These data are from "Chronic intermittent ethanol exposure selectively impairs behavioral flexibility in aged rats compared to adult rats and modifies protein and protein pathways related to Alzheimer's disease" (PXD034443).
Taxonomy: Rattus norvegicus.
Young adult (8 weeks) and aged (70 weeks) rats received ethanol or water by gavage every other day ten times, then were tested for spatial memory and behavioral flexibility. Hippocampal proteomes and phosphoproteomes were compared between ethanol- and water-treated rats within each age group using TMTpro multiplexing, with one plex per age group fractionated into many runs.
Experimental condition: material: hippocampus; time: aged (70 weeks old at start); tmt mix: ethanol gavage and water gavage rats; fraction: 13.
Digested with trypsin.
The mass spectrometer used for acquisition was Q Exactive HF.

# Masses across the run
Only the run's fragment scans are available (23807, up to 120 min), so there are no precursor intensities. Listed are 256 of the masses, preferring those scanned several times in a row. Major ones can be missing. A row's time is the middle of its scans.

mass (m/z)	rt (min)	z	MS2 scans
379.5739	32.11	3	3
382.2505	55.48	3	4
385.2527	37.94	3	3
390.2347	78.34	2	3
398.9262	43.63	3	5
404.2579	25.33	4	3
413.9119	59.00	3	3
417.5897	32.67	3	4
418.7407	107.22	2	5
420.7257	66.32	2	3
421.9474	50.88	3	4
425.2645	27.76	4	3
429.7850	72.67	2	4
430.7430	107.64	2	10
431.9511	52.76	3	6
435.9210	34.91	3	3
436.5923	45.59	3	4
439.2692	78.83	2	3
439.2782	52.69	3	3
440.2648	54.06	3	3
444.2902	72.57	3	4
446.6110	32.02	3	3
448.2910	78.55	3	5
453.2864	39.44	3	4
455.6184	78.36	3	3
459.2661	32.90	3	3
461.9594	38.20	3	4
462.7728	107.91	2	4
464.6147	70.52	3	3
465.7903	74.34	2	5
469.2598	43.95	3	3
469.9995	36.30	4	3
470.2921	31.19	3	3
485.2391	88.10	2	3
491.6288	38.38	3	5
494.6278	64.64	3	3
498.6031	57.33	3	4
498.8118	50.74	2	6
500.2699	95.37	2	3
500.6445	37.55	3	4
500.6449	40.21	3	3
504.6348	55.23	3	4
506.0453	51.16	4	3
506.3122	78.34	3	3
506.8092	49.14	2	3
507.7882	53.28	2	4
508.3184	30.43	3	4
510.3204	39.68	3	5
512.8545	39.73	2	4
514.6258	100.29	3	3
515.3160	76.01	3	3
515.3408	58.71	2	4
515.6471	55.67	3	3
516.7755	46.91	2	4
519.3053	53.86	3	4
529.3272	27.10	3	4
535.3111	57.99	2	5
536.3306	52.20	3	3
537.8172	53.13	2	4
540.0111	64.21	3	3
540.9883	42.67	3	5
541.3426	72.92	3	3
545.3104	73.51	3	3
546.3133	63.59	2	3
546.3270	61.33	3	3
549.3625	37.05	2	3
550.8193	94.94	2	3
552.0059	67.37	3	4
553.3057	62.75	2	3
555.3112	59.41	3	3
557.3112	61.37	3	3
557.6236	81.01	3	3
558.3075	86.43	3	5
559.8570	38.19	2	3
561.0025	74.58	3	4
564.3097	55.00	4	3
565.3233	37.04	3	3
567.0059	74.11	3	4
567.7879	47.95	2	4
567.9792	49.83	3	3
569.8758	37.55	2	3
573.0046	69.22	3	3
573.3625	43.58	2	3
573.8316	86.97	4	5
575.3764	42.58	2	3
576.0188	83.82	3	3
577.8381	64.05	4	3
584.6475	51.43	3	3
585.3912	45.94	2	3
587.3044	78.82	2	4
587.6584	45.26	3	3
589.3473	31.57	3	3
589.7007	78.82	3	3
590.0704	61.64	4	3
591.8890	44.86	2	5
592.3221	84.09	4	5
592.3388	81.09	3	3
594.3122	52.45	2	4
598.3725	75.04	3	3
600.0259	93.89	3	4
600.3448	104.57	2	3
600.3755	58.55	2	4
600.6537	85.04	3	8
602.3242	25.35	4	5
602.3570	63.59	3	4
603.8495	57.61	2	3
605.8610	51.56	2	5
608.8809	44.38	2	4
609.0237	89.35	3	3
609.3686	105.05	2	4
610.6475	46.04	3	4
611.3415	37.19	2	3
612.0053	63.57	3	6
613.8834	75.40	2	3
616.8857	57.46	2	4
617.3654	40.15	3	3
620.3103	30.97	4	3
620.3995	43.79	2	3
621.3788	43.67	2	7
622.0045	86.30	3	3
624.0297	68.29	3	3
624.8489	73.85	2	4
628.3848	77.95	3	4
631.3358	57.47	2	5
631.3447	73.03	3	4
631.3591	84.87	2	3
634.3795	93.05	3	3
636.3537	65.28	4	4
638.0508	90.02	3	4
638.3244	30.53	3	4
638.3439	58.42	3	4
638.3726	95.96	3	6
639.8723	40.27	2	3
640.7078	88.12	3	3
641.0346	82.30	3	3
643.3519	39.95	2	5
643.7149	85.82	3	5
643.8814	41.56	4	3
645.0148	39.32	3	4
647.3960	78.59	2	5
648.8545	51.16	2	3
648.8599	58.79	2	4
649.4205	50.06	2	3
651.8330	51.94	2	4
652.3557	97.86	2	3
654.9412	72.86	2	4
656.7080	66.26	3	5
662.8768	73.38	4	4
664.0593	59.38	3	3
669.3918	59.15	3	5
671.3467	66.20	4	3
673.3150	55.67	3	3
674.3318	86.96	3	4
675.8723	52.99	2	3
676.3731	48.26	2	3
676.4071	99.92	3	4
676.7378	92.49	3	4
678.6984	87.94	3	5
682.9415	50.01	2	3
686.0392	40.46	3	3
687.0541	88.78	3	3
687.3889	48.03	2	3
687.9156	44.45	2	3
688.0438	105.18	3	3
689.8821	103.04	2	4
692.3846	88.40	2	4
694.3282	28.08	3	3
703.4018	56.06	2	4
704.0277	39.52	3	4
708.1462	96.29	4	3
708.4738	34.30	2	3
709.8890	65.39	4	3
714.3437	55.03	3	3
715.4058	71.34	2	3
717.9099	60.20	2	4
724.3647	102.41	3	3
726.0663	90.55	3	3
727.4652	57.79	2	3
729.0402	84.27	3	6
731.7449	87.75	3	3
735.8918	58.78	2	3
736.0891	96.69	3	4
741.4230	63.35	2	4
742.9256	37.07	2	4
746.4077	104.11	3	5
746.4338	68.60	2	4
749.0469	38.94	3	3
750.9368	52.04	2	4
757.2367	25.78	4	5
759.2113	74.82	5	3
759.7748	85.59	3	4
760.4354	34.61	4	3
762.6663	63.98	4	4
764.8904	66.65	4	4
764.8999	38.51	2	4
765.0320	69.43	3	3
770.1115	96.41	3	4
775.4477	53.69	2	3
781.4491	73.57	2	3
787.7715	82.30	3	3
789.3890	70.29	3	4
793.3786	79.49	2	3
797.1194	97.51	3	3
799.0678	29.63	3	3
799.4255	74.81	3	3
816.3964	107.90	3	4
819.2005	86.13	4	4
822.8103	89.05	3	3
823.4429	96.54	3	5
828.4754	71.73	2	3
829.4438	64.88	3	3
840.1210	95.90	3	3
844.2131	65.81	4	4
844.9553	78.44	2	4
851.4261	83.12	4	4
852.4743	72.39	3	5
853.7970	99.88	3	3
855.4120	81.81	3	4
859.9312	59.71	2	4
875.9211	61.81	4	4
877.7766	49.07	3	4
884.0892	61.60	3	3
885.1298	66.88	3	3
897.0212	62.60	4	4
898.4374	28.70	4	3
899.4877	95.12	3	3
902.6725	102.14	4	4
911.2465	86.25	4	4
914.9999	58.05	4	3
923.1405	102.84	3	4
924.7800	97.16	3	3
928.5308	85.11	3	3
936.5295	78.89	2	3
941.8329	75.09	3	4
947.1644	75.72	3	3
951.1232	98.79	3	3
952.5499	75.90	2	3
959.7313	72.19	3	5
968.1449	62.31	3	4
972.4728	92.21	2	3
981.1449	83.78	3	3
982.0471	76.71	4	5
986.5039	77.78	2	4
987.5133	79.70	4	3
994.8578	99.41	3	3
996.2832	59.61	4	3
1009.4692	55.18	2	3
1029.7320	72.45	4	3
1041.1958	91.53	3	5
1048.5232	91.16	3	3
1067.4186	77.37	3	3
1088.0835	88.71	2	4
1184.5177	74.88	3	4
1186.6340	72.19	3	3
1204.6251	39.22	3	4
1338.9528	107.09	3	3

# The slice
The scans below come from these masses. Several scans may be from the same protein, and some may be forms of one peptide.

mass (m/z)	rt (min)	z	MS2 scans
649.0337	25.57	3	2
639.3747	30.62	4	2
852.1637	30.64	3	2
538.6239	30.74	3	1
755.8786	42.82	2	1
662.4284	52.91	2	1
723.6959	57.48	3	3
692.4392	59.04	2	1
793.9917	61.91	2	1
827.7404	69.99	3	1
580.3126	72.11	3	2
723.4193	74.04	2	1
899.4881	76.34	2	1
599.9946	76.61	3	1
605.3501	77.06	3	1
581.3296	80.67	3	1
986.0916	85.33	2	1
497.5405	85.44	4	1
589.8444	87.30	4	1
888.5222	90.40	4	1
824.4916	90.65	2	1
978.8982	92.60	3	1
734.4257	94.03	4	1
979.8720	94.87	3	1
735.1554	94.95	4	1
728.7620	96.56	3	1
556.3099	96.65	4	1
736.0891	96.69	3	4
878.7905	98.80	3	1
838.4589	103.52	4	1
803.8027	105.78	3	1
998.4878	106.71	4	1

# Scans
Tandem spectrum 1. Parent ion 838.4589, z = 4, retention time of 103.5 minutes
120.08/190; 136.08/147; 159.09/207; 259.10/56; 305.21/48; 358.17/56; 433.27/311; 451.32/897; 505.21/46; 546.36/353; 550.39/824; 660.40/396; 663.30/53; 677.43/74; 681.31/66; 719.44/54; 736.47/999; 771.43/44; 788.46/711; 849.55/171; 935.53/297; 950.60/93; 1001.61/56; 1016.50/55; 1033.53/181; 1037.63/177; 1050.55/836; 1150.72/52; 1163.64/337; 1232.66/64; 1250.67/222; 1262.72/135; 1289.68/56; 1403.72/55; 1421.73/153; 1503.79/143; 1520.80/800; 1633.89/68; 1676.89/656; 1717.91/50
What each peak is: 451.32 -> y1, 550.39 -> y2, 736.47 -> y3, 849.55 -> y4, 950.60 -> y5, 1037.63 -> y6, 1150.72 -> y7, 433.27 -> b1, 546.36 -> b2, 660.40 -> b3, 788.46 -> b4, 935.53 -> b5, 1050.55 -> b6, 1163.64 -> b7, 1250.67 -> b8, 1421.73 -> b10, 1520.80 -> b11, 1633.89 -> b12, 719.44 -> y3-NH3, 771.43 -> b4-NH3, 1033.53 -> b6-NH3, 1232.66 -> b8-H2O, 1289.68 -> b9-H2O, 1403.72 -> b10-H2O, 1503.79 -> b11-NH3, 259.10 -> int SGN, 358.17 -> int SGNV, 505.21 -> int NQFD, 120.08 -> imm(F), 136.08 -> imm(Y), 159.09 -> imm(W), 305.21 -> tag ion
Best hit: [TMTpro]-QINQFDLSGNVITSSEYLSTLWVK[TMTpro] (confidence 99%)

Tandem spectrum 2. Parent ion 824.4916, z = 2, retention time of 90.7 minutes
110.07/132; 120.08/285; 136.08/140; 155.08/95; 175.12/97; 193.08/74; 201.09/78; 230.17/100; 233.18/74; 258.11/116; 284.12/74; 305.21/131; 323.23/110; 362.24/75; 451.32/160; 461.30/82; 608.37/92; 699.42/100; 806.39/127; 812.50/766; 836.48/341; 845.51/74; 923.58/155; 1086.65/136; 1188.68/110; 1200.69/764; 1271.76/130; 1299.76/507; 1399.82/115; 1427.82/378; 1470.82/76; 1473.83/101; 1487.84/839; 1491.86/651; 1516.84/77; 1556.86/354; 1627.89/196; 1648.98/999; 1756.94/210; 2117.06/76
What each peak is: 175.12 -> y1, 699.42 -> y6, 812.50 -> y7, 362.24 -> b1, 461.30 -> b2, 608.37 -> b3, 836.48 -> b5, 120.08 -> imm(F), 305.21 -> tag ion
Best hit: [TMTpro]-GVFIDIPISNIR (confidence 99%)

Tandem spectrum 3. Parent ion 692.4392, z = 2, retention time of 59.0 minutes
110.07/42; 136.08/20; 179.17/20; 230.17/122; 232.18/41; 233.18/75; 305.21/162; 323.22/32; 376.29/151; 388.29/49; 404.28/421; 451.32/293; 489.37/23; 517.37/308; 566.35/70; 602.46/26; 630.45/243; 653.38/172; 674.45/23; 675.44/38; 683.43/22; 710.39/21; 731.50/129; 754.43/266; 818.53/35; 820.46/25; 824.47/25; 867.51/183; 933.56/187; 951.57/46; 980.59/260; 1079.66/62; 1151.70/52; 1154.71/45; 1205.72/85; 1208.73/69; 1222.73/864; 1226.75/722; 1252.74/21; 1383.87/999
What each peak is: 451.32 -> y1, 566.35 -> y2, 653.38 -> y3, 754.43 -> y4, 867.51 -> y5, 980.59 -> y6, 404.28 -> b1, 517.37 -> b2, 630.45 -> b3, 731.50 -> b4, 818.53 -> b5, 933.56 -> b6, 376.29 -> a1, 489.37 -> a2, 602.46 -> a3, 683.43 -> precursor-H2O++, 1383.87 -> precursor, 305.21 -> tag ion
Best hit: [TMTpro]-VLLTSDK[TMTpro] (confidence 99%)

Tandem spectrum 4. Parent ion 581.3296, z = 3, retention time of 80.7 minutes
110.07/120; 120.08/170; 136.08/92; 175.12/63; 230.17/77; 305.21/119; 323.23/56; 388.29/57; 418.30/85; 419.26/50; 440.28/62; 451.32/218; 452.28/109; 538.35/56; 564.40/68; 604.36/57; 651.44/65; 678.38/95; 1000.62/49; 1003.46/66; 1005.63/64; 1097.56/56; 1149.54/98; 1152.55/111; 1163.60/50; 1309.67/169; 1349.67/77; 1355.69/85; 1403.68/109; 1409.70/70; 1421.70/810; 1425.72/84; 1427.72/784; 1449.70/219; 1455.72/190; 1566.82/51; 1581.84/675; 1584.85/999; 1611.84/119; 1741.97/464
What each peak is: 451.32 -> y1, 1097.56 -> y6, 419.26 -> b1, 1163.60 -> b7, 1741.97 -> precursor, 120.08 -> imm(F), 136.08 -> imm(Y), 305.21 -> tag ion
Best hit: [TMTpro]-NIIGYFEQK[TMTpro] plus a sodium ion in place of a proton (+21.982 Da), site not determined (confidence 40%); else other (confidence 60%)

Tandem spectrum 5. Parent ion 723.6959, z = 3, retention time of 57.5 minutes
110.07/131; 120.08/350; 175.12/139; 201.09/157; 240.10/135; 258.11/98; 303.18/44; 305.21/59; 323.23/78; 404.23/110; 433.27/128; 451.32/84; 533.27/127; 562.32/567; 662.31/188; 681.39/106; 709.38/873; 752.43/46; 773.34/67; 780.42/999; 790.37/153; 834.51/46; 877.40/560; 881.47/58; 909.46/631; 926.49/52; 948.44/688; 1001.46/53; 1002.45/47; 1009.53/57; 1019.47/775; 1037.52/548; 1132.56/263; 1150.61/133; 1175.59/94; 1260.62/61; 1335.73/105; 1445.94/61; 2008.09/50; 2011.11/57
What each peak is: 175.12 -> y1, 303.18 -> y2, 404.23 -> y3, 533.27 -> y4, 662.31 -> y5, 790.37 -> y6, 877.40 -> y7, 948.44 -> y8, 1019.47 -> y9, 1132.56 -> y10, 1260.62 -> y11, 433.27 -> b1, 562.32 -> b2, 709.38 -> b3, 780.42 -> b4, 909.46 -> b5, 1037.52 -> b6, 1150.61 -> b7, 773.34 -> y6-NH3, 1001.46 -> y9-H2O, 1002.45 -> y9-NH3, 681.39 -> a3, 752.43 -> a4, 881.47 -> a5, 1009.53 -> a6, 201.09 -> int AE, 240.10 -> int EQ-H2O, 258.11 -> int EQ, 120.08 -> imm(F), 305.21 -> tag ion
Best hit: [TMTpro]-QEFAEQLAASQEETQR (confidence 99%)

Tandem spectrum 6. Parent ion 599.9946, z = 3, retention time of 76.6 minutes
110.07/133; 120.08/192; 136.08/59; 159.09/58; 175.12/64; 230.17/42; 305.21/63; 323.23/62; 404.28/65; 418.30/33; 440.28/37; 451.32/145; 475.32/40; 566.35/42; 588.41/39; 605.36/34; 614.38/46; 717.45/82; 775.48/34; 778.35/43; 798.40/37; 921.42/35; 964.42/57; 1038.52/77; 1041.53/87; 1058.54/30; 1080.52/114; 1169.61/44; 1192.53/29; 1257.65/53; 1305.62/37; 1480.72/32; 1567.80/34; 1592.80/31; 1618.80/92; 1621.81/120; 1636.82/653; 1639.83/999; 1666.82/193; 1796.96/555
What each peak is: 451.32 -> y1, 566.35 -> y2, 404.28 -> b1, 605.36 -> b3, 120.08 -> imm(F), 305.21 -> tag ion
Best hit: [TMTpro]-VNSMTFTFDK[TMTpro] (confidence 90%)

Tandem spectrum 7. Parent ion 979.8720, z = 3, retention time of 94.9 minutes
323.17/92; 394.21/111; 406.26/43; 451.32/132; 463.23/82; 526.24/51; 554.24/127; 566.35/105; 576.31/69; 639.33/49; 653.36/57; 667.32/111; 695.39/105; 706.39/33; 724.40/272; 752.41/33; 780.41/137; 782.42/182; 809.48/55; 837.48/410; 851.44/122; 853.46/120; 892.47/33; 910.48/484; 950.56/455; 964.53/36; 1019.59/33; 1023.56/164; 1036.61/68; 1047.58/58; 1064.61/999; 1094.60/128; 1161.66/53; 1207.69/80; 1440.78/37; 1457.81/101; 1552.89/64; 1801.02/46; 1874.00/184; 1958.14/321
What each peak is: 451.32 -> y1, 566.35 -> y2, 695.39 -> y3, 782.42 -> y4, 853.46 -> y5, 910.48 -> y6, 1023.56 -> y7, 1094.60 -> y8, 1207.69 -> y9, 1874.00 -> y15, 653.36 -> b3, 724.40 -> b4, 837.48 -> b5, 950.56 -> b6, 1064.61 -> b7, 1161.66 -> b8, 1457.81 -> b11, 892.47 -> y6-H2O, 706.39 -> b4-H2O, 1047.58 -> b7-NH3, 1440.78 -> b11-NH3, 809.48 -> a5, 1036.61 -> a7, 323.17 -> int PPQ, 394.21 -> int PPQA, 554.24 -> int PPQAC[Carbamidomethyl], 667.32 -> int PPQAC[Carbamidomethyl]I
Best hit: [TMTpro]-NFSAIINPPQAC[Carbamidomethyl]ILAIGASEDK[TMTpro] (confidence 99%)

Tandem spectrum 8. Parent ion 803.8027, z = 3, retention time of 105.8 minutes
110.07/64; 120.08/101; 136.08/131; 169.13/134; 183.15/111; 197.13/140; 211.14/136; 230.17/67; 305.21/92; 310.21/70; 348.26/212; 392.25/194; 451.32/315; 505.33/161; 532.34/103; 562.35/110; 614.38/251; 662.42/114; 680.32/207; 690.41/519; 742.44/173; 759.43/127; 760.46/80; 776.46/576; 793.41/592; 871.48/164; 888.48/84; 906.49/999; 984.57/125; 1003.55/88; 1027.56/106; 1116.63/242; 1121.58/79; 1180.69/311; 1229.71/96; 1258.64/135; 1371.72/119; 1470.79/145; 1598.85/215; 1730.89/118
What each peak is: 451.32 -> y1, 614.38 -> y2, 742.44 -> y3, 871.48 -> y4, 984.57 -> y5, 1180.69 -> y7, 680.32 -> b3, 793.41 -> b4, 906.49 -> b5, 1003.55 -> b6, 1116.63 -> b7, 1229.71 -> b8, 888.48 -> b5-H2O, 169.13 -> int PV-CO, 183.15 -> int LP-CO, 197.13 -> int PV, 211.14 -> int LP, 310.21 -> int IPV, 136.08 -> imm(Y), 305.21 -> tag ion
Best hit: [TMTpro]-MDELLPLIPVLEQYK[TMTpro] (confidence 99%)

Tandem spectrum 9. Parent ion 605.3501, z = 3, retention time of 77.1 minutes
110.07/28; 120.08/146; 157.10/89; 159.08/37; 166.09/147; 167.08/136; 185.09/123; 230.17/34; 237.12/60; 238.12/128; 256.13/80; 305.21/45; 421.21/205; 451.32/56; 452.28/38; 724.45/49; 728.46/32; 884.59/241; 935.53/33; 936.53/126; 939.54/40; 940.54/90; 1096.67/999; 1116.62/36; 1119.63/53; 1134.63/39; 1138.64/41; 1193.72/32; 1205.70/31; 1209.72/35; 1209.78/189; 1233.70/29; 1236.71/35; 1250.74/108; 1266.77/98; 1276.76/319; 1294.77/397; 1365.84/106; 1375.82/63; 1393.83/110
What each peak is: 166.09 -> y1, 237.12 -> y2, 421.21 -> y4, 452.28 -> b1, 884.59 -> b2, 1096.67 -> b4, 1193.72 -> b5, 1294.77 -> b6, 1393.83 -> b7, 1276.76 -> b6-H2O, 1375.82 -> b7-H2O, 1266.77 -> a6, 1365.84 -> a7, 157.10 -> int PS-CO, 159.08 -> int SA, 167.08 -> int PS-H2O, 185.09 -> int PS, 238.12 -> int PSA-H2O, 256.13 -> int PSA, 120.08 -> imm(F), 305.21 -> tag ion
Best hit: [TMTpro]-FK[TMTpro]PDPTVPSAF (confidence 99%)

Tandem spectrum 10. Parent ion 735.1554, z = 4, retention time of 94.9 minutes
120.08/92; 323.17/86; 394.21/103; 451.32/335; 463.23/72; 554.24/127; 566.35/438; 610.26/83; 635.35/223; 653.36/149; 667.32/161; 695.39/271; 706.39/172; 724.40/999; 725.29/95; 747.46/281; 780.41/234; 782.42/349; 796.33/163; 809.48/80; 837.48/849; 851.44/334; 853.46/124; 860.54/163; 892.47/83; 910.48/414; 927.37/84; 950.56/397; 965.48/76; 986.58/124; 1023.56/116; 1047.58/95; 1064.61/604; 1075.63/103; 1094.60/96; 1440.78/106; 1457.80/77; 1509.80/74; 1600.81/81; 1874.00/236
Same neutral mass as scan 7, in a different charge state and at about the same time. Shared peaks include that scan's y2, y3, y4, y5, y6, y7, y8 and y15.
What each peak is: 451.32 -> y1, 566.35 -> y2, 695.39 -> y3, 782.42 -> y4, 853.46 -> y5, 910.48 -> y6, 1023.56 -> y7, 1094.60 -> y8, 1874.00 -> y15, 653.36 -> b3, 724.40 -> b4, 837.48 -> b5, 950.56 -> b6, 1064.61 -> b7, 1457.80 -> b11, 892.47 -> y6-H2O, 635.35 -> b3-H2O, 706.39 -> b4-H2O, 1047.58 -> b7-NH3, 1440.78 -> b11-NH3, 1600.81 -> b12-NH3, 809.48 -> a5, 323.17 -> int PPQ, 394.21 -> int PPQA, 554.24 -> int PPQAC[Carbamidomethyl], 667.32 -> int PPQAC[Carbamidomethyl]I, 120.08 -> imm(F)
Best hit: [TMTpro]-NFSAIINPPQAC[Carbamidomethyl]ILAIGASEDK[TMTpro] (confidence 99%)

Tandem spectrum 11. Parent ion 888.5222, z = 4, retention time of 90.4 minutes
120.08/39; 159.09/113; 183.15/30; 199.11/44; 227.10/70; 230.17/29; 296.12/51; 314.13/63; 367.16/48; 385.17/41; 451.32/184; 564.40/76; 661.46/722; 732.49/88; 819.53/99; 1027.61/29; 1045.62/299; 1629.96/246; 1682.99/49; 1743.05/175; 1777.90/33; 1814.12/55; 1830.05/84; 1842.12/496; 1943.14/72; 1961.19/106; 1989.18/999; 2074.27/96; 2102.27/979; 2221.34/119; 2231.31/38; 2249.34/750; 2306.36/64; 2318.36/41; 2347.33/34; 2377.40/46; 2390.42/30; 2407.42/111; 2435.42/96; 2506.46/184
What each peak is: 451.32 -> y1, 564.40 -> y2, 661.46 -> y3, 732.49 -> y4, 819.53 -> y5, 1045.62 -> y7, 1629.96 -> b6, 1743.05 -> b7, 1842.12 -> b8, 1989.18 -> b9, 2102.27 -> b10, 2249.34 -> b11, 2435.42 -> b12, 2506.46 -> b13, 1027.61 -> y7-H2O, 2231.31 -> b11-H2O, 1814.12 -> a8, 1961.19 -> a9, 2074.27 -> a10, 2221.34 -> a11, 2407.42 -> a12, 199.11 -> int PE-CO, 227.10 -> int PE, 296.12 -> int PES-H2O, 314.13 -> int PES, 385.17 -> int APES, 120.08 -> imm(F), 159.09 -> imm(W)
Best hit: [TMTpro]-ESK[TMTpro]K[TMTpro]EDLVFIFWAPESAPLK[TMTpro] (confidence 99%)

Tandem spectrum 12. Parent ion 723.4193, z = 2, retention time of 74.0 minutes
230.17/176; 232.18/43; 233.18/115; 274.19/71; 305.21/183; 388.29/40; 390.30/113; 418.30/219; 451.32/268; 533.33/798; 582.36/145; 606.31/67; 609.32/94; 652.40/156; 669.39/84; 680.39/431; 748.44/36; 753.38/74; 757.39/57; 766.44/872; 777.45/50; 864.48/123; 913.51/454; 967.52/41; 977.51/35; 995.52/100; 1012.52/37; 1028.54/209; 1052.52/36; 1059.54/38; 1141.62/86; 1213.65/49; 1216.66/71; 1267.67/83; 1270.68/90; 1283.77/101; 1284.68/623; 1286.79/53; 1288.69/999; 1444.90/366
What each peak is: 451.32 -> y1, 582.36 -> y2, 669.39 -> y3, 766.44 -> y4, 913.51 -> y5, 1028.54 -> y6, 418.30 -> b1, 533.33 -> b2, 680.39 -> b3, 777.45 -> b4, 864.48 -> b5, 995.52 -> b6, 748.44 -> y4-H2O, 977.51 -> b6-H2O, 390.30 -> a1, 652.40 -> a3, 967.52 -> a6, 305.21 -> tag ion
Best hit: [TMTpro]-LDFPSMK[TMTpro] (confidence 99%)

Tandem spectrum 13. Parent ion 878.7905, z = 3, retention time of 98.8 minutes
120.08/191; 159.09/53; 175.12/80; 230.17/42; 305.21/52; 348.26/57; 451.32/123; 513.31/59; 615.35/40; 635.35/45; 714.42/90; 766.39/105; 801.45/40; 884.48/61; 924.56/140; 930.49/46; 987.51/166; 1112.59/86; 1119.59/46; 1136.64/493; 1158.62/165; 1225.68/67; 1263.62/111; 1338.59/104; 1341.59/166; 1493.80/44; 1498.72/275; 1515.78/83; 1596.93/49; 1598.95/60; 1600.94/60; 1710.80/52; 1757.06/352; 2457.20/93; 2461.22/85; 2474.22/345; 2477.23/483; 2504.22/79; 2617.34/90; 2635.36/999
What each peak is: 175.12 -> y1, 513.31 -> y5, 924.56 -> y9, 1136.64 -> y11, 1515.78 -> y14, 1119.59 -> b7, 1498.72 -> b10, 1710.80 -> b12, 305.21 -> tag ion
Best hit: [TMTpro]-TLENELDELDPDNALLPAGLR with a sodium ion in place of a proton (+21.982 Da); the site is not settled (confidence 40%); else other (confidence 60%)

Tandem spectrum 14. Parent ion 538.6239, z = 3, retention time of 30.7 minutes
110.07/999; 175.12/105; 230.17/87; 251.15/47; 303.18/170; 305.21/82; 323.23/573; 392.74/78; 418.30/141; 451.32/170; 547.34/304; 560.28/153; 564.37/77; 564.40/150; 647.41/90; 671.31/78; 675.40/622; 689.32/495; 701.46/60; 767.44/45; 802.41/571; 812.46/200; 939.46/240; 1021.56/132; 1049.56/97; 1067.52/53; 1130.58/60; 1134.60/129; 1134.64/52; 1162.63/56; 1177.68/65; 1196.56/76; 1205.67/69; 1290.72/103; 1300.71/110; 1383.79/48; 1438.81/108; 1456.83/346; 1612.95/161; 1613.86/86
What each peak is: 175.12 -> y1, 303.18 -> y2, 560.28 -> y4, 689.32 -> y5, 802.41 -> y6, 939.46 -> y7, 1067.52 -> y8, 1196.56 -> y9, 418.30 -> b1, 547.34 -> b2, 675.40 -> b3, 812.46 -> b4, 671.31 -> y5-H2O, 647.41 -> a3, 1613.86 -> precursor, 251.15 -> int HL, 110.07 -> imm(H), 305.21 -> tag ion
Best hit: [TMTpro]-LEQHLEQEQR (confidence 99%)

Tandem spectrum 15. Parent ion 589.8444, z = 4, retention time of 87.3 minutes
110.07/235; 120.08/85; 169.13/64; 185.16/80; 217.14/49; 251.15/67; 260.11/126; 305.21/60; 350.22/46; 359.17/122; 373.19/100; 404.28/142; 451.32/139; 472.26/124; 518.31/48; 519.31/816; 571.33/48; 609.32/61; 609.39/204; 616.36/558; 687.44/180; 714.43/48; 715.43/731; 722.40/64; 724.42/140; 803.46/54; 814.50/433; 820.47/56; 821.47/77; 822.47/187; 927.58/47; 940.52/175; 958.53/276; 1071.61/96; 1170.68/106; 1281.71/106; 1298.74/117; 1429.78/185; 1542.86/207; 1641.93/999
What each peak is: 451.32 -> y1, 609.39 -> y3, 724.42 -> y4, 821.47 -> y5, 958.53 -> y6, 1071.61 -> y7, 1170.68 -> y8, 1298.74 -> y9, 1429.78 -> y10, 1542.86 -> y11, 1641.93 -> y12, 404.28 -> b1, 519.31 -> b2, 616.36 -> b3, 715.43 -> b4, 814.50 -> b5, 927.58 -> b6, 803.46 -> y5-H2O, 940.52 -> y6-H2O, 1281.71 -> y9-NH3, 687.44 -> a4, 251.15 -> int IH, 260.11 -> int MQ, 350.22 -> int VIH, 359.17 -> int MQV, 373.19 -> int IMQ, 472.26 -> int VIMQ, 110.07 -> imm(H), 305.21 -> tag ion
Best hit: [TMTpro]-VDPVVIMQVIHPDGTK[TMTpro] (confidence 99%)

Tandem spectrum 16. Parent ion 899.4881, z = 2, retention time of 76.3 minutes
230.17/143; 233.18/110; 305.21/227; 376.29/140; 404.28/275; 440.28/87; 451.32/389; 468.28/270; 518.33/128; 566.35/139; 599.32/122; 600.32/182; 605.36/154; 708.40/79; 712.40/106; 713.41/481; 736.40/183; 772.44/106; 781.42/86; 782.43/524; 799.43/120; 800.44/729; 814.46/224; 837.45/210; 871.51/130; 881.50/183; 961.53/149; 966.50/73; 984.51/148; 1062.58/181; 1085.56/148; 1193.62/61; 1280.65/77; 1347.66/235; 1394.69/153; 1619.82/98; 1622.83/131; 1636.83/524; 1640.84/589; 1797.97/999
Same neutral mass as scan 6, in a different charge state and at about the same time. Shared peaks include that scan's b1, b3, y1 and y2.
What each peak is: 451.32 -> y1, 566.35 -> y2, 814.46 -> y4, 961.53 -> y5, 1062.58 -> y6, 1193.62 -> y7, 1280.65 -> y8, 1394.69 -> y9, 404.28 -> b1, 518.33 -> b2, 605.36 -> b3, 736.40 -> b4, 837.45 -> b5, 984.51 -> b6, 1085.56 -> b7, 1347.66 -> b9, 966.50 -> b6-H2O, 376.29 -> a1, 708.40 -> a4, 1797.97 -> precursor, 305.21 -> tag ion
Best hit: [TMTpro]-VNSMTFTFDK[TMTpro] (confidence 99%)

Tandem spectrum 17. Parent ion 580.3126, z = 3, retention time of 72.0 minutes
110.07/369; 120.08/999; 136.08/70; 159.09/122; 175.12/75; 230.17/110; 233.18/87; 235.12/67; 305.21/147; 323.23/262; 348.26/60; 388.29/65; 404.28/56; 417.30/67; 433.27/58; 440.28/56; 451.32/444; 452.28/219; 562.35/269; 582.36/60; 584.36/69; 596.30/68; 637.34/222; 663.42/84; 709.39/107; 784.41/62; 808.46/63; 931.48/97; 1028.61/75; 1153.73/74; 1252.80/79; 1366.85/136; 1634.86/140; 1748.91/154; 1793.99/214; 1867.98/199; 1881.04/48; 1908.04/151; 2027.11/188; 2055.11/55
What each peak is: 175.12 -> y1, 637.34 -> y5, 784.41 -> y6, 931.48 -> y7, 596.30 -> b3, 709.39 -> b4, 808.46 -> b5, 110.07 -> imm(H), 120.08 -> imm(F), 305.21 -> tag ion
Best hit: [TMTpro]-M[Oxidation]SGLVFFPHLDR (confidence 99%)

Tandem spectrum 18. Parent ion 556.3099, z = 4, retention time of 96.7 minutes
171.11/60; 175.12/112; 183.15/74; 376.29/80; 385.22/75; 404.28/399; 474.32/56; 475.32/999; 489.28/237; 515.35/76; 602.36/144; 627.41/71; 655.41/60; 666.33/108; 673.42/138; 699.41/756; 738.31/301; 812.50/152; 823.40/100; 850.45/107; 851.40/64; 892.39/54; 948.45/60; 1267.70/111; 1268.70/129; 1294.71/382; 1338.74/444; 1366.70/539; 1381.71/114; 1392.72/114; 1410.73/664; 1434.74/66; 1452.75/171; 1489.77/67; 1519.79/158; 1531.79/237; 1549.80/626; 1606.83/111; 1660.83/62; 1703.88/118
Relative to scan 2, the neutral mass is about 574.24 Da heavier. Recurring here: scan 2's y1, y6 and y7. Moved by the same mass: scan 2's b5 to 1410.73 (b11 here).
What each peak is: 175.12 -> y1, 489.28 -> y4, 602.36 -> y5, 699.41 -> y6, 812.50 -> y7, 1381.71 -> y12, 1452.75 -> y13, 1549.80 -> y14, 404.28 -> b1, 475.32 -> b2, 673.42 -> b4, 1410.73 -> b11, 385.22 -> y3-NH3, 948.45 -> y8-NH3, 1434.74 -> y13-H2O, 1531.79 -> y14-H2O, 655.41 -> b4-H2O, 1392.72 -> b11-H2O, 376.29 -> a1
Best hit: [TMTpro]-VAPTPAGVFIDIPISNIR with a calcium ion in place of two protons (+37.947 Da); the site is not settled (confidence 90%)

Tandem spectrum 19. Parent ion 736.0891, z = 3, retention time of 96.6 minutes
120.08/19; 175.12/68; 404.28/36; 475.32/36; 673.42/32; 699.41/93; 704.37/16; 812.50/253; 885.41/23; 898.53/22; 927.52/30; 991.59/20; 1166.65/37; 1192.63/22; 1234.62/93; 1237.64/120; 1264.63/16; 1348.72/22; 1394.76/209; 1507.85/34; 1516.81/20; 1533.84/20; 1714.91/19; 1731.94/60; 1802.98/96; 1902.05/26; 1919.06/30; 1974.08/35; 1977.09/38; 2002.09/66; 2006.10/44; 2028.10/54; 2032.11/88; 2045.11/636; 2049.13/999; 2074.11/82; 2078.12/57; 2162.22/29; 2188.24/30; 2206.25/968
What each peak is: nothing assigned
Best hit: no peptide assigned

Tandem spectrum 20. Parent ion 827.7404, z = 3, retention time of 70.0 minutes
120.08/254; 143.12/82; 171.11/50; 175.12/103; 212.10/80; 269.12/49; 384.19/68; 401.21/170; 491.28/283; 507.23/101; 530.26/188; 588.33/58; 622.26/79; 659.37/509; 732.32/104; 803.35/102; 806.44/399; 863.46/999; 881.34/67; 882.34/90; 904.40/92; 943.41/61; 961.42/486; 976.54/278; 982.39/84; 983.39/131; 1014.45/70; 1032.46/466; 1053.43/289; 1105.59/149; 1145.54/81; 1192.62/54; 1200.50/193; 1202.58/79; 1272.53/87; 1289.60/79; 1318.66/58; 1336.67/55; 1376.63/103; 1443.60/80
What each peak is: 175.12 -> y1, 401.21 -> y3, 530.26 -> y4, 732.32 -> y6, 803.35 -> y7, 904.40 -> y8, 961.42 -> y9, 1032.46 -> y10, 1145.54 -> y11, 1289.60 -> y13, 1376.63 -> y14, 491.28 -> b2, 588.33 -> b3, 659.37 -> b4, 806.44 -> b5, 863.46 -> b6, 976.54 -> b7, 1105.59 -> b8, 1192.62 -> b9, 1336.67 -> b11, 384.19 -> y3-NH3, 943.41 -> y9-H2O, 1014.45 -> y10-H2O, 1318.66 -> b11-H2O, 143.12 -> int GL-CO, 171.11 -> int GL, 120.08 -> imm(F)
Best hit: [TMTpro]-ADPAFGLESSGIAGTASDEPER (confidence 99%)

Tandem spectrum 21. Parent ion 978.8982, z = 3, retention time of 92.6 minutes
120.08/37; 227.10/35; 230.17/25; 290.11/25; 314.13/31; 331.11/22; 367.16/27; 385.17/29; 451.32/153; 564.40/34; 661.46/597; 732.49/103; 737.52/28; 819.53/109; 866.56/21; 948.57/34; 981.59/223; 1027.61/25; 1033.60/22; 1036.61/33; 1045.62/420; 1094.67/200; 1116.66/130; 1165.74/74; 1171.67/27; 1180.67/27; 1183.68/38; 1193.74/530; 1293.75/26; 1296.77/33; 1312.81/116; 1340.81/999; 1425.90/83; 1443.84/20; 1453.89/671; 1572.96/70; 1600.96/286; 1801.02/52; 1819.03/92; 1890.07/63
Compared with scan 11, the neutral mass is about 616.39 Da lighter. Shared peaks include scan 11's y1, y2, y3, y4, y5 and y7. Shifted by that mass: that scan's b12 to 1819.03 (b9 here), b13 to 1890.07 (b10 here).
What each peak is: 451.32 -> y1, 564.40 -> y2, 661.46 -> y3, 732.49 -> y4, 819.53 -> y5, 948.57 -> y6, 1045.62 -> y7, 1116.66 -> y8, 737.52 -> b1, 866.56 -> b2, 981.59 -> b3, 1094.67 -> b4, 1193.74 -> b5, 1340.81 -> b6, 1453.89 -> b7, 1600.96 -> b8, 1819.03 -> b9, 1890.07 -> b10, 1027.61 -> y7-H2O, 1801.02 -> b9-H2O, 1165.74 -> a5, 1312.81 -> a6, 1425.90 -> a7, 1572.96 -> a8, 227.10 -> int PE, 290.11 -> int W[Dioxidation]A, 314.13 -> int PES, 385.17 -> int APES, 120.08 -> imm(F)
Best hit: [TMTpro]-K[TMTpro]EDLVFIFW[Dioxidation]APESAPLK[TMTpro] (confidence 90%)

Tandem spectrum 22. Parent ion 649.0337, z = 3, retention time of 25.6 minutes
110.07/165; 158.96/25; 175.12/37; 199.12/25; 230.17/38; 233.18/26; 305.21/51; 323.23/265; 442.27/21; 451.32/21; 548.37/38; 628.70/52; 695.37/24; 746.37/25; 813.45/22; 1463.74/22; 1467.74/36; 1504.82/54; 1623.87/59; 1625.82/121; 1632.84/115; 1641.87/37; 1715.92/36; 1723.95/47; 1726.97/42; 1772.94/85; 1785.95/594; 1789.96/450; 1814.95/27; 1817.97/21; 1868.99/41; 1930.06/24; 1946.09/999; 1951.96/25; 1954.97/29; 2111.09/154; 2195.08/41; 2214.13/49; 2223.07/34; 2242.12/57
What each peak is: nothing assigned
Best hit: unidentified

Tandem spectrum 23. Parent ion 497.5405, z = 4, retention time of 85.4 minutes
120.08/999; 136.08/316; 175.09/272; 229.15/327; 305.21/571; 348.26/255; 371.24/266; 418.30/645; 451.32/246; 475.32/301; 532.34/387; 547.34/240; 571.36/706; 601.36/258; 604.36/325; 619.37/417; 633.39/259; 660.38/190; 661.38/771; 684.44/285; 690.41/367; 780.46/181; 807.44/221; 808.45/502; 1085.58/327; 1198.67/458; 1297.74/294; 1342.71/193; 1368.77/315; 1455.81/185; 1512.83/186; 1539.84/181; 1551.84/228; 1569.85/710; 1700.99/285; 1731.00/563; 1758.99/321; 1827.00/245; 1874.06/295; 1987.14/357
What each peak is: 229.15 -> y2, 1085.58 -> y7, 1198.67 -> y8, 1297.74 -> y9, 1368.77 -> y10, 1455.81 -> y11, 1512.83 -> y12, 1569.85 -> y13, 418.30 -> b1, 475.32 -> b2, 532.34 -> b3, 619.37 -> b4, 690.41 -> b5, 1758.99 -> b12, 1551.84 -> y13-H2O, 601.36 -> b4-H2O, 1731.00 -> a12, 1987.14 -> precursor, 305.21 -> tag ion
Best hit: [TMTpro]-LGGSAVISLEGK[TMTpro]PL and a calcium ion in place of two protons (+37.947 Da), position not fixed by the fragments (confidence 90%)

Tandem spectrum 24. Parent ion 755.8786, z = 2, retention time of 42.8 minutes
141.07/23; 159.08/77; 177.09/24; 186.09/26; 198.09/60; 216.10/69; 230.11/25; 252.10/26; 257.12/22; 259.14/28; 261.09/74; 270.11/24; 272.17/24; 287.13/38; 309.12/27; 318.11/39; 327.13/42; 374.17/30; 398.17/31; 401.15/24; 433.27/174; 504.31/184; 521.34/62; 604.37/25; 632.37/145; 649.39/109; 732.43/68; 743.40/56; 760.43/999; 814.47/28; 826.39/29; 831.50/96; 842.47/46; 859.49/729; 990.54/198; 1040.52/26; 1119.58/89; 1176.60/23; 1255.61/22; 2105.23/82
What each peak is: 177.09 -> y2, 433.27 -> b1, 504.31 -> b2, 632.37 -> b3, 760.43 -> b4, 859.49 -> b5, 990.54 -> b6, 1119.58 -> b7, 1176.60 -> b8, 159.08 -> y2-H2O, 216.10 -> y3-H2O, 374.17 -> y5-H2O, 743.40 -> b4-NH3, 842.47 -> b5-NH3, 604.37 -> a3, 732.43 -> a4, 831.50 -> a5, 230.11 -> int TGA, 257.12 -> int QQ, 261.09 -> int ME, 287.13 -> int GTGA, 318.11 -> int MEG
Best hit: [TMTpro]-QAQQVMEGTGAS (confidence 99%)

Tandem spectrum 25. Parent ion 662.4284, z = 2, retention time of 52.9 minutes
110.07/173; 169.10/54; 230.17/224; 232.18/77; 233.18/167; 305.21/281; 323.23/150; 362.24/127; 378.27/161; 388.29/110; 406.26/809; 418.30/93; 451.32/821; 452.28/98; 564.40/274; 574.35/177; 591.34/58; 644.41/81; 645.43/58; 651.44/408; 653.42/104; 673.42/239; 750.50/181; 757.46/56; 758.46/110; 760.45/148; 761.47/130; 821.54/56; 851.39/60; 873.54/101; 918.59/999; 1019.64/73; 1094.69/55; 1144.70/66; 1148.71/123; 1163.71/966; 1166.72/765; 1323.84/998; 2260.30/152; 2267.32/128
What each peak is: 451.32 -> y1, 564.40 -> y2, 651.44 -> y3, 750.50 -> y4, 821.54 -> y5, 918.59 -> y6, 406.26 -> b1, 574.35 -> b3, 673.42 -> b4, 760.45 -> b5, 873.54 -> b6, 378.27 -> a1, 645.43 -> a4, 653.42 -> precursor-H2O++, 1323.84 -> precursor, 169.10 -> int PA, 305.21 -> tag ion
Best hit: [TMTpro]-TPAVSLK[TMTpro] (confidence 99%)

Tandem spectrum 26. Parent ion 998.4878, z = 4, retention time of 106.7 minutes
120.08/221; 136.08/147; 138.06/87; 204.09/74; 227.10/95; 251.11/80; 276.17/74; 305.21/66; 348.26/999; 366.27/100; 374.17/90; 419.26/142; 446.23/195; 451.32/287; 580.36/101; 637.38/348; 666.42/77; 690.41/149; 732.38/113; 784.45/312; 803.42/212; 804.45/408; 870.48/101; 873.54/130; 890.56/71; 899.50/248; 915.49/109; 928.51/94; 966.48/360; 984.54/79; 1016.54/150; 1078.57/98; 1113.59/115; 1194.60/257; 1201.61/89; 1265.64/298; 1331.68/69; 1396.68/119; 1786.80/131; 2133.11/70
What each peak is: 451.32 -> y1, 580.36 -> y2, 637.38 -> y3, 784.45 -> y4, 915.49 -> y5, 1016.54 -> y6, 419.26 -> b1, 732.38 -> b4, 803.42 -> b5, 966.48 -> b6, 1194.60 -> b8, 1265.64 -> b9, 1396.68 -> b10, 1786.80 -> b13, 120.08 -> imm(F), 136.08 -> imm(Y), 305.21 -> tag ion
Best hit: [TMTpro]-NPTDAYLDAMM[Oxidation]NEAPGPINFTMFLTMFGEK[TMTpro] (confidence 65%); else [TMTpro]-NPTDAYLDAMMNEAPGPINFTM[Oxidation]FLTMFGEK[TMTpro] (confidence 15%); else [TMTpro]-NPTDAYLDAM[Oxidation]MNEAPGPINFTMFLTMFGEK[TMTpro] (confidence 5%)

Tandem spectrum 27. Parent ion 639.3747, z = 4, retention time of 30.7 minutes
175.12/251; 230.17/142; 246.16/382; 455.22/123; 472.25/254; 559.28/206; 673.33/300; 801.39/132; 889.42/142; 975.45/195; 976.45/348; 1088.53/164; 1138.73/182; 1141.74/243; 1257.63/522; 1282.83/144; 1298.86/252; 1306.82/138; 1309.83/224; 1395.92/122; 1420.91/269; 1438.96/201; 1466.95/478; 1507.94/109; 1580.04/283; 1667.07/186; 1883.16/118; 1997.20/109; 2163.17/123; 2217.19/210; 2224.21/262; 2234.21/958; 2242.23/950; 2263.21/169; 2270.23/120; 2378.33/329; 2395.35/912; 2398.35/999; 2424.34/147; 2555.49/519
What each peak is: 175.12 -> y1, 246.16 -> y2, 472.25 -> y4, 559.28 -> y5, 673.33 -> y6, 801.39 -> y7, 975.45 -> y9, 1088.53 -> y10, 1298.86 -> b3, 1395.92 -> b4, 1466.95 -> b5, 1580.04 -> b6, 1667.07 -> b7, 455.22 -> y4-NH3, 1438.96 -> a5
Best hit: [TMTpro]-K[TMTpro]K[TMTpro]EPAISSQNSPEAR (confidence 99%)

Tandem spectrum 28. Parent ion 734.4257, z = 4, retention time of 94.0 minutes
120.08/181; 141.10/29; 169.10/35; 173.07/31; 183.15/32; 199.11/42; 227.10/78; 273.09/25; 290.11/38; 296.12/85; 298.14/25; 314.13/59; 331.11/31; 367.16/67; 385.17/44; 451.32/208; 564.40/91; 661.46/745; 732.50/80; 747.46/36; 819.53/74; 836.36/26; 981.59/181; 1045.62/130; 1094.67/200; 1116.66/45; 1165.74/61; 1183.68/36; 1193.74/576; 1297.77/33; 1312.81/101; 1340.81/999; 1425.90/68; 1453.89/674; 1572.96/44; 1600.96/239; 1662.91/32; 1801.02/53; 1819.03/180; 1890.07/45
The same neutral mass as scan 21, at another charge. Shared peaks include that scan's b10, y1, y2, y3, y4, y5, y7 and y8.
What each peak is: 451.32 -> y1, 564.40 -> y2, 661.46 -> y3, 732.50 -> y4, 819.53 -> y5, 1045.62 -> y7, 1116.66 -> y8, 981.59 -> b3, 1094.67 -> b4, 1193.74 -> b5, 1340.81 -> b6, 1453.89 -> b7, 1600.96 -> b8, 1819.03 -> b9, 1890.07 -> b10, 1801.02 -> b9-H2O, 1165.74 -> a5, 1312.81 -> a6, 1425.90 -> a7, 1572.96 -> a8, 141.10 -> int AP-CO, 169.10 -> int AP, 199.11 -> int PE-CO, 227.10 -> int PE, 290.11 -> int W[Dioxidation]A, 296.12 -> int PES-H2O, 298.14 -> int APE, 314.13 -> int PES, 385.17 -> int APES, 120.08 -> imm(F)
Best hit: [TMTpro]-K[TMTpro]EDLVFIFW[Dioxidation]APESAPLK[TMTpro] (confidence 90%)

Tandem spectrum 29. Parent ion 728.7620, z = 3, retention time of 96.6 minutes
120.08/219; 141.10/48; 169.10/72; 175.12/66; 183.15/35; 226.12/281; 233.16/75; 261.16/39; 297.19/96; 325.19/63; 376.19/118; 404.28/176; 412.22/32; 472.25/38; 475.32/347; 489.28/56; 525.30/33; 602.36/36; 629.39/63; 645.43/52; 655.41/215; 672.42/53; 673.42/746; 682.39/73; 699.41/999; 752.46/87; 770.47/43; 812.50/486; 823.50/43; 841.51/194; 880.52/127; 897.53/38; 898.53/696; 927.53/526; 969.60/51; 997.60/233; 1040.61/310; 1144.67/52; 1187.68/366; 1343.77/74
Against scan 18, this peptide measures about 37.95 Da lighter. Recurring here: scan 18's b1, b2, b4, y1, y4, y5, y6 and y7. Shifted by that mass: scan 18's y12 to 1343.77.
What each peak is: 175.12 -> y1, 489.28 -> y4, 602.36 -> y5, 699.41 -> y6, 812.50 -> y7, 927.53 -> y8, 1040.61 -> y9, 1187.68 -> y10, 1343.77 -> y12, 404.28 -> b1, 475.32 -> b2, 673.42 -> b4, 770.47 -> b5, 841.51 -> b6, 898.53 -> b7, 997.60 -> b8, 1144.67 -> b9, 472.25 -> y4-NH3, 682.39 -> y6-NH3, 655.41 -> b4-H2O, 752.46 -> b5-H2O, 823.50 -> b6-H2O, 880.52 -> b7-H2O, 645.43 -> a4, 969.60 -> a8, 141.10 -> int AP-CO, 169.10 -> int AP, 226.12 -> int PAG, 233.16 -> int FI-CO, 261.16 -> int FI, 325.19 -> int PAGV, 376.19 -> int FID, 412.22 -> int PISN, 525.30 -> int PISNI, 120.08 -> imm(F)
Best hit: [TMTpro]-VAPTPAGVFIDIPISNIR (confidence 99%)

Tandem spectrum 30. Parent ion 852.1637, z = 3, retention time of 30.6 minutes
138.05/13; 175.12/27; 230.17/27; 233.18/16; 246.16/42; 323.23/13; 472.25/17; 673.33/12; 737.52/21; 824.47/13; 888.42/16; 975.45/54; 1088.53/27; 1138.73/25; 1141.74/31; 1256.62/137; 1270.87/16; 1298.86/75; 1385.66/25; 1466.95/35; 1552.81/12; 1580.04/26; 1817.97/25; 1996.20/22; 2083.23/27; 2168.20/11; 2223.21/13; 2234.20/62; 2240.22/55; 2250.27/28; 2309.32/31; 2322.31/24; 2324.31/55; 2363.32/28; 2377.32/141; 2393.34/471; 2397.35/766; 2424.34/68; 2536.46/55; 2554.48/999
Same neutral mass as scan 27, at another charge and at about the same time. Shared peaks include that scan's b5, b6, y1, y2, y4, y6, y9 and y10.
What each peak is: 175.12 -> y1, 246.16 -> y2, 472.25 -> y4, 673.33 -> y6, 888.42 -> y8, 975.45 -> y9, 1088.53 -> y10, 1256.62 -> y12, 1385.66 -> y13, 1817.97 -> y14, 737.52 -> b1, 1298.86 -> b3, 1466.95 -> b5, 1580.04 -> b6, 1996.20 -> b10, 2083.23 -> b11, 2309.32 -> b13, 1270.87 -> a3, 2554.48 -> precursor
Best hit: [TMTpro]-K[TMTpro]K[TMTpro]EPAISSQNSPEAR (confidence 99%)

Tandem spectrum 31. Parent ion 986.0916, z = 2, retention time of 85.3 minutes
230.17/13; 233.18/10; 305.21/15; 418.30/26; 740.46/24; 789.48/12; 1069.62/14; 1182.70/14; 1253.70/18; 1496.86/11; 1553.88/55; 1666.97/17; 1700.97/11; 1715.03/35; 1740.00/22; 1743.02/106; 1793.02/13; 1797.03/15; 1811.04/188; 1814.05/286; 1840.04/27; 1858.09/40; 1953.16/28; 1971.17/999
What each peak is: 1069.62 -> y7, 1182.70 -> y8, 1496.86 -> y12, 1553.88 -> y13, 418.30 -> b1, 789.48 -> b6, 1253.70 -> b10, 1743.02 -> b12, 1715.03 -> a12, 1971.17 -> precursor, 305.21 -> tag ion
Best hit: [TMTpro]-LGGSAVISLEGK[TMTpro]PL plus a sodium ion in place of a proton (+21.982 Da), site not determined (confidence 40%); else other (confidence 60%)

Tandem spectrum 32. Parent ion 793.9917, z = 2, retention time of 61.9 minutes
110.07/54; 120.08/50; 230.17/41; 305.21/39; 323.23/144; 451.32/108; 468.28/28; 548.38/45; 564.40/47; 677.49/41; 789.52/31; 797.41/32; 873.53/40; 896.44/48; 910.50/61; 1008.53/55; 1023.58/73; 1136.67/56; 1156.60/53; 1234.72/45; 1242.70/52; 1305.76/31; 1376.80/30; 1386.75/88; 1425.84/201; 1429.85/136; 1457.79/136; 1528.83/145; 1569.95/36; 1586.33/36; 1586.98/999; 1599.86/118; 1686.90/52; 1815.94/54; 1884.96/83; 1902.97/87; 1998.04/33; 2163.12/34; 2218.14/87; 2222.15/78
What each peak is: 451.32 -> y1, 564.40 -> y2, 677.49 -> y3, 468.28 -> b1, 797.41 -> b4, 910.50 -> b5, 1023.58 -> b6, 1136.67 -> b7, 1586.98 -> precursor, 305.21 -> tag ion
Best hit: [TMTpro]-YQSNIIIK[TMTpro] (confidence 90%)

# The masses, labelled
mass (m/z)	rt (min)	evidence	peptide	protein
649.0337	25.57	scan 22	unknown	-
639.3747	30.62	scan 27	[TMTpro]-K[TMTpro]K[TMTpro]EPAISSQNSPEAR	Tcea1
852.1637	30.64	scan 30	[TMTpro]-K[TMTpro]K[TMTpro]EPAISSQNSPEAR	Tcea1
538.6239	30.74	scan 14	[TMTpro]-LEQHLEQEQR	Cep131
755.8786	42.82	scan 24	[TMTpro]-QAQQVMEGTGAS	Cnot1
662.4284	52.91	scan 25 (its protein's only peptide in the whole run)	[TMTpro]-TPAVSLK[TMTpro]	Atg4c (rests on one peptide)
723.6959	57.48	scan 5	[TMTpro]-QEFAEQLAASQEETQR	Cep131
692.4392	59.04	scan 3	[TMTpro]-VLLTSDK[TMTpro]	Cnot1
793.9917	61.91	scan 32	[TMTpro]-YQSNIIIK[TMTpro]	Olfm3
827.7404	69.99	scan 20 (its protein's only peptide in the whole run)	[TMTpro]-ADPAFGLESSGIAGTASDEPER	Smarcc2 (rests on one peptide)
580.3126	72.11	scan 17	[TMTpro]-M[Oxidation]SGLVFFPHLDR	Exog
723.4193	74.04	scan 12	[TMTpro]-LDFPSMK[TMTpro]	Glo1
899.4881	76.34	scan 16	[TMTpro]-VNSMTFTFDK[TMTpro]	Nomo1
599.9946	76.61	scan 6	[TMTpro]-VNSMTFTFDK[TMTpro]	Nomo1
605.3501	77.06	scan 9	[TMTpro]-FK[TMTpro]PDPTVPSAF	Exog
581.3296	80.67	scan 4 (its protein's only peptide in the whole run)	[TMTpro]-NIIGYFEQK[TMTpro] plus a sodium ion in place of a proton (+21.982 Da), site not determined (only a guess)	Erp44, if the peptide is right (rests on one peptide)
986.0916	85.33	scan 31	[TMTpro]-LGGSAVISLEGK[TMTpro]PL, carrying a sodium ion in place of a proton (+21.982 Da) at an undetermined site (only a guess)	Cfl1, if the peptide is right
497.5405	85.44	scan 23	[TMTpro]-LGGSAVISLEGK[TMTpro]PL plus a calcium ion in place of two protons (+37.947 Da), site not determined	Cfl1
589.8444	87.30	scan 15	[TMTpro]-VDPVVIMQVIHPDGTK[TMTpro]	Nudt12
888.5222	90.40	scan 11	[TMTpro]-ESK[TMTpro]K[TMTpro]EDLVFIFWAPESAPLK[TMTpro]	Cfl1
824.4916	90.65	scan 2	[TMTpro]-GVFIDIPISNIR	Dlat
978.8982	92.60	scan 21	[TMTpro]-K[TMTpro]EDLVFIFW[Dioxidation]APESAPLK[TMTpro]	Cfl1
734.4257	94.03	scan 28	[TMTpro]-K[TMTpro]EDLVFIFW[Dioxidation]APESAPLK[TMTpro]	Cfl1
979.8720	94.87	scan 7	[TMTpro]-NFSAIINPPQAC[Carbamidomethyl]ILAIGASEDK[TMTpro]	Dlat
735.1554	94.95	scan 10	[TMTpro]-NFSAIINPPQAC[Carbamidomethyl]ILAIGASEDK[TMTpro]	Dlat
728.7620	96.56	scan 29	[TMTpro]-VAPTPAGVFIDIPISNIR	Dlat
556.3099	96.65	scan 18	[TMTpro]-VAPTPAGVFIDIPISNIR with a calcium ion in place of two protons (+37.947 Da); the site is not settled	Dlat
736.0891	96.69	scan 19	unknown	-
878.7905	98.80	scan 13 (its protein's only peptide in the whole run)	[TMTpro]-TLENELDELDPDNALLPAGLR and a sodium ion in place of a proton (+21.982 Da), position not fixed by the fragments (only a guess)	Tmod1, if the peptide is right (rests on one peptide)
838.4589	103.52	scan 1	[TMTpro]-QINQFDLSGNVITSSEYLSTLWVK[TMTpro]	Nomo1
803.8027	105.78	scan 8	[TMTpro]-MDELLPLIPVLEQYK[TMTpro]	Olfm3
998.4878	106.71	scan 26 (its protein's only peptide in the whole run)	[TMTpro]-NPTDAYLDAMM[Oxidation]NEAPGPINFTMFLTMFGEK[TMTpro] (site uncertain)	Myosin regulatory light chain (Q63781) (rests on one peptide)

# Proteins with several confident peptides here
- Scans 1, 6 and 16: 2 peptides of Nodal modulator 1 (Nomo1, D3ZSA9). These scans cover residues 532-541 and 1045-1068 of its 1230 residues.
- Scans 2, 7, 10, 18 and 29: 3 peptides of Dihydrolipoyllysine-residue acetyltransferase component of pyruvate dehydrogenase complex, mitochondrial (Dlat, P08461). These scans cover residues 397-414 and 560-581 of its 632 residues.
- Scans 3 and 24: 2 peptides of CCR4-NOT transcription complex, subunit 1 (Cnot1, G3V7M0). These scans cover residues 1175-1181 and 2365-2376 of its 2376 residues.
- Scans 5 and 14: 2 peptides of 5-azacytidine induced gene 1 (Predicted), isoform CRA_a (Cep131, A6HLA8). These scans cover residues 764-773 and 988-1003 of its 1069 residues.
- Scans 8 and 32: 2 peptides of Noelin-3 (Olfm3, P63057). These scans cover residues 150-164 and 307-314 of its 478 residues.
- Scans 9 and 17: 2 peptides of Exo/endonuclease G (Exog, A0ABK0LY75). These scans cover residues 189-199 and 350-361 of its 443 residues.
- Scans 11, 21, 23 and 28: 3 peptides of Cofilin-1 (Cfl1, P45592). These scans cover residues 93-112 and 153-166 of its 166 residues. Scan 31 may belong here too.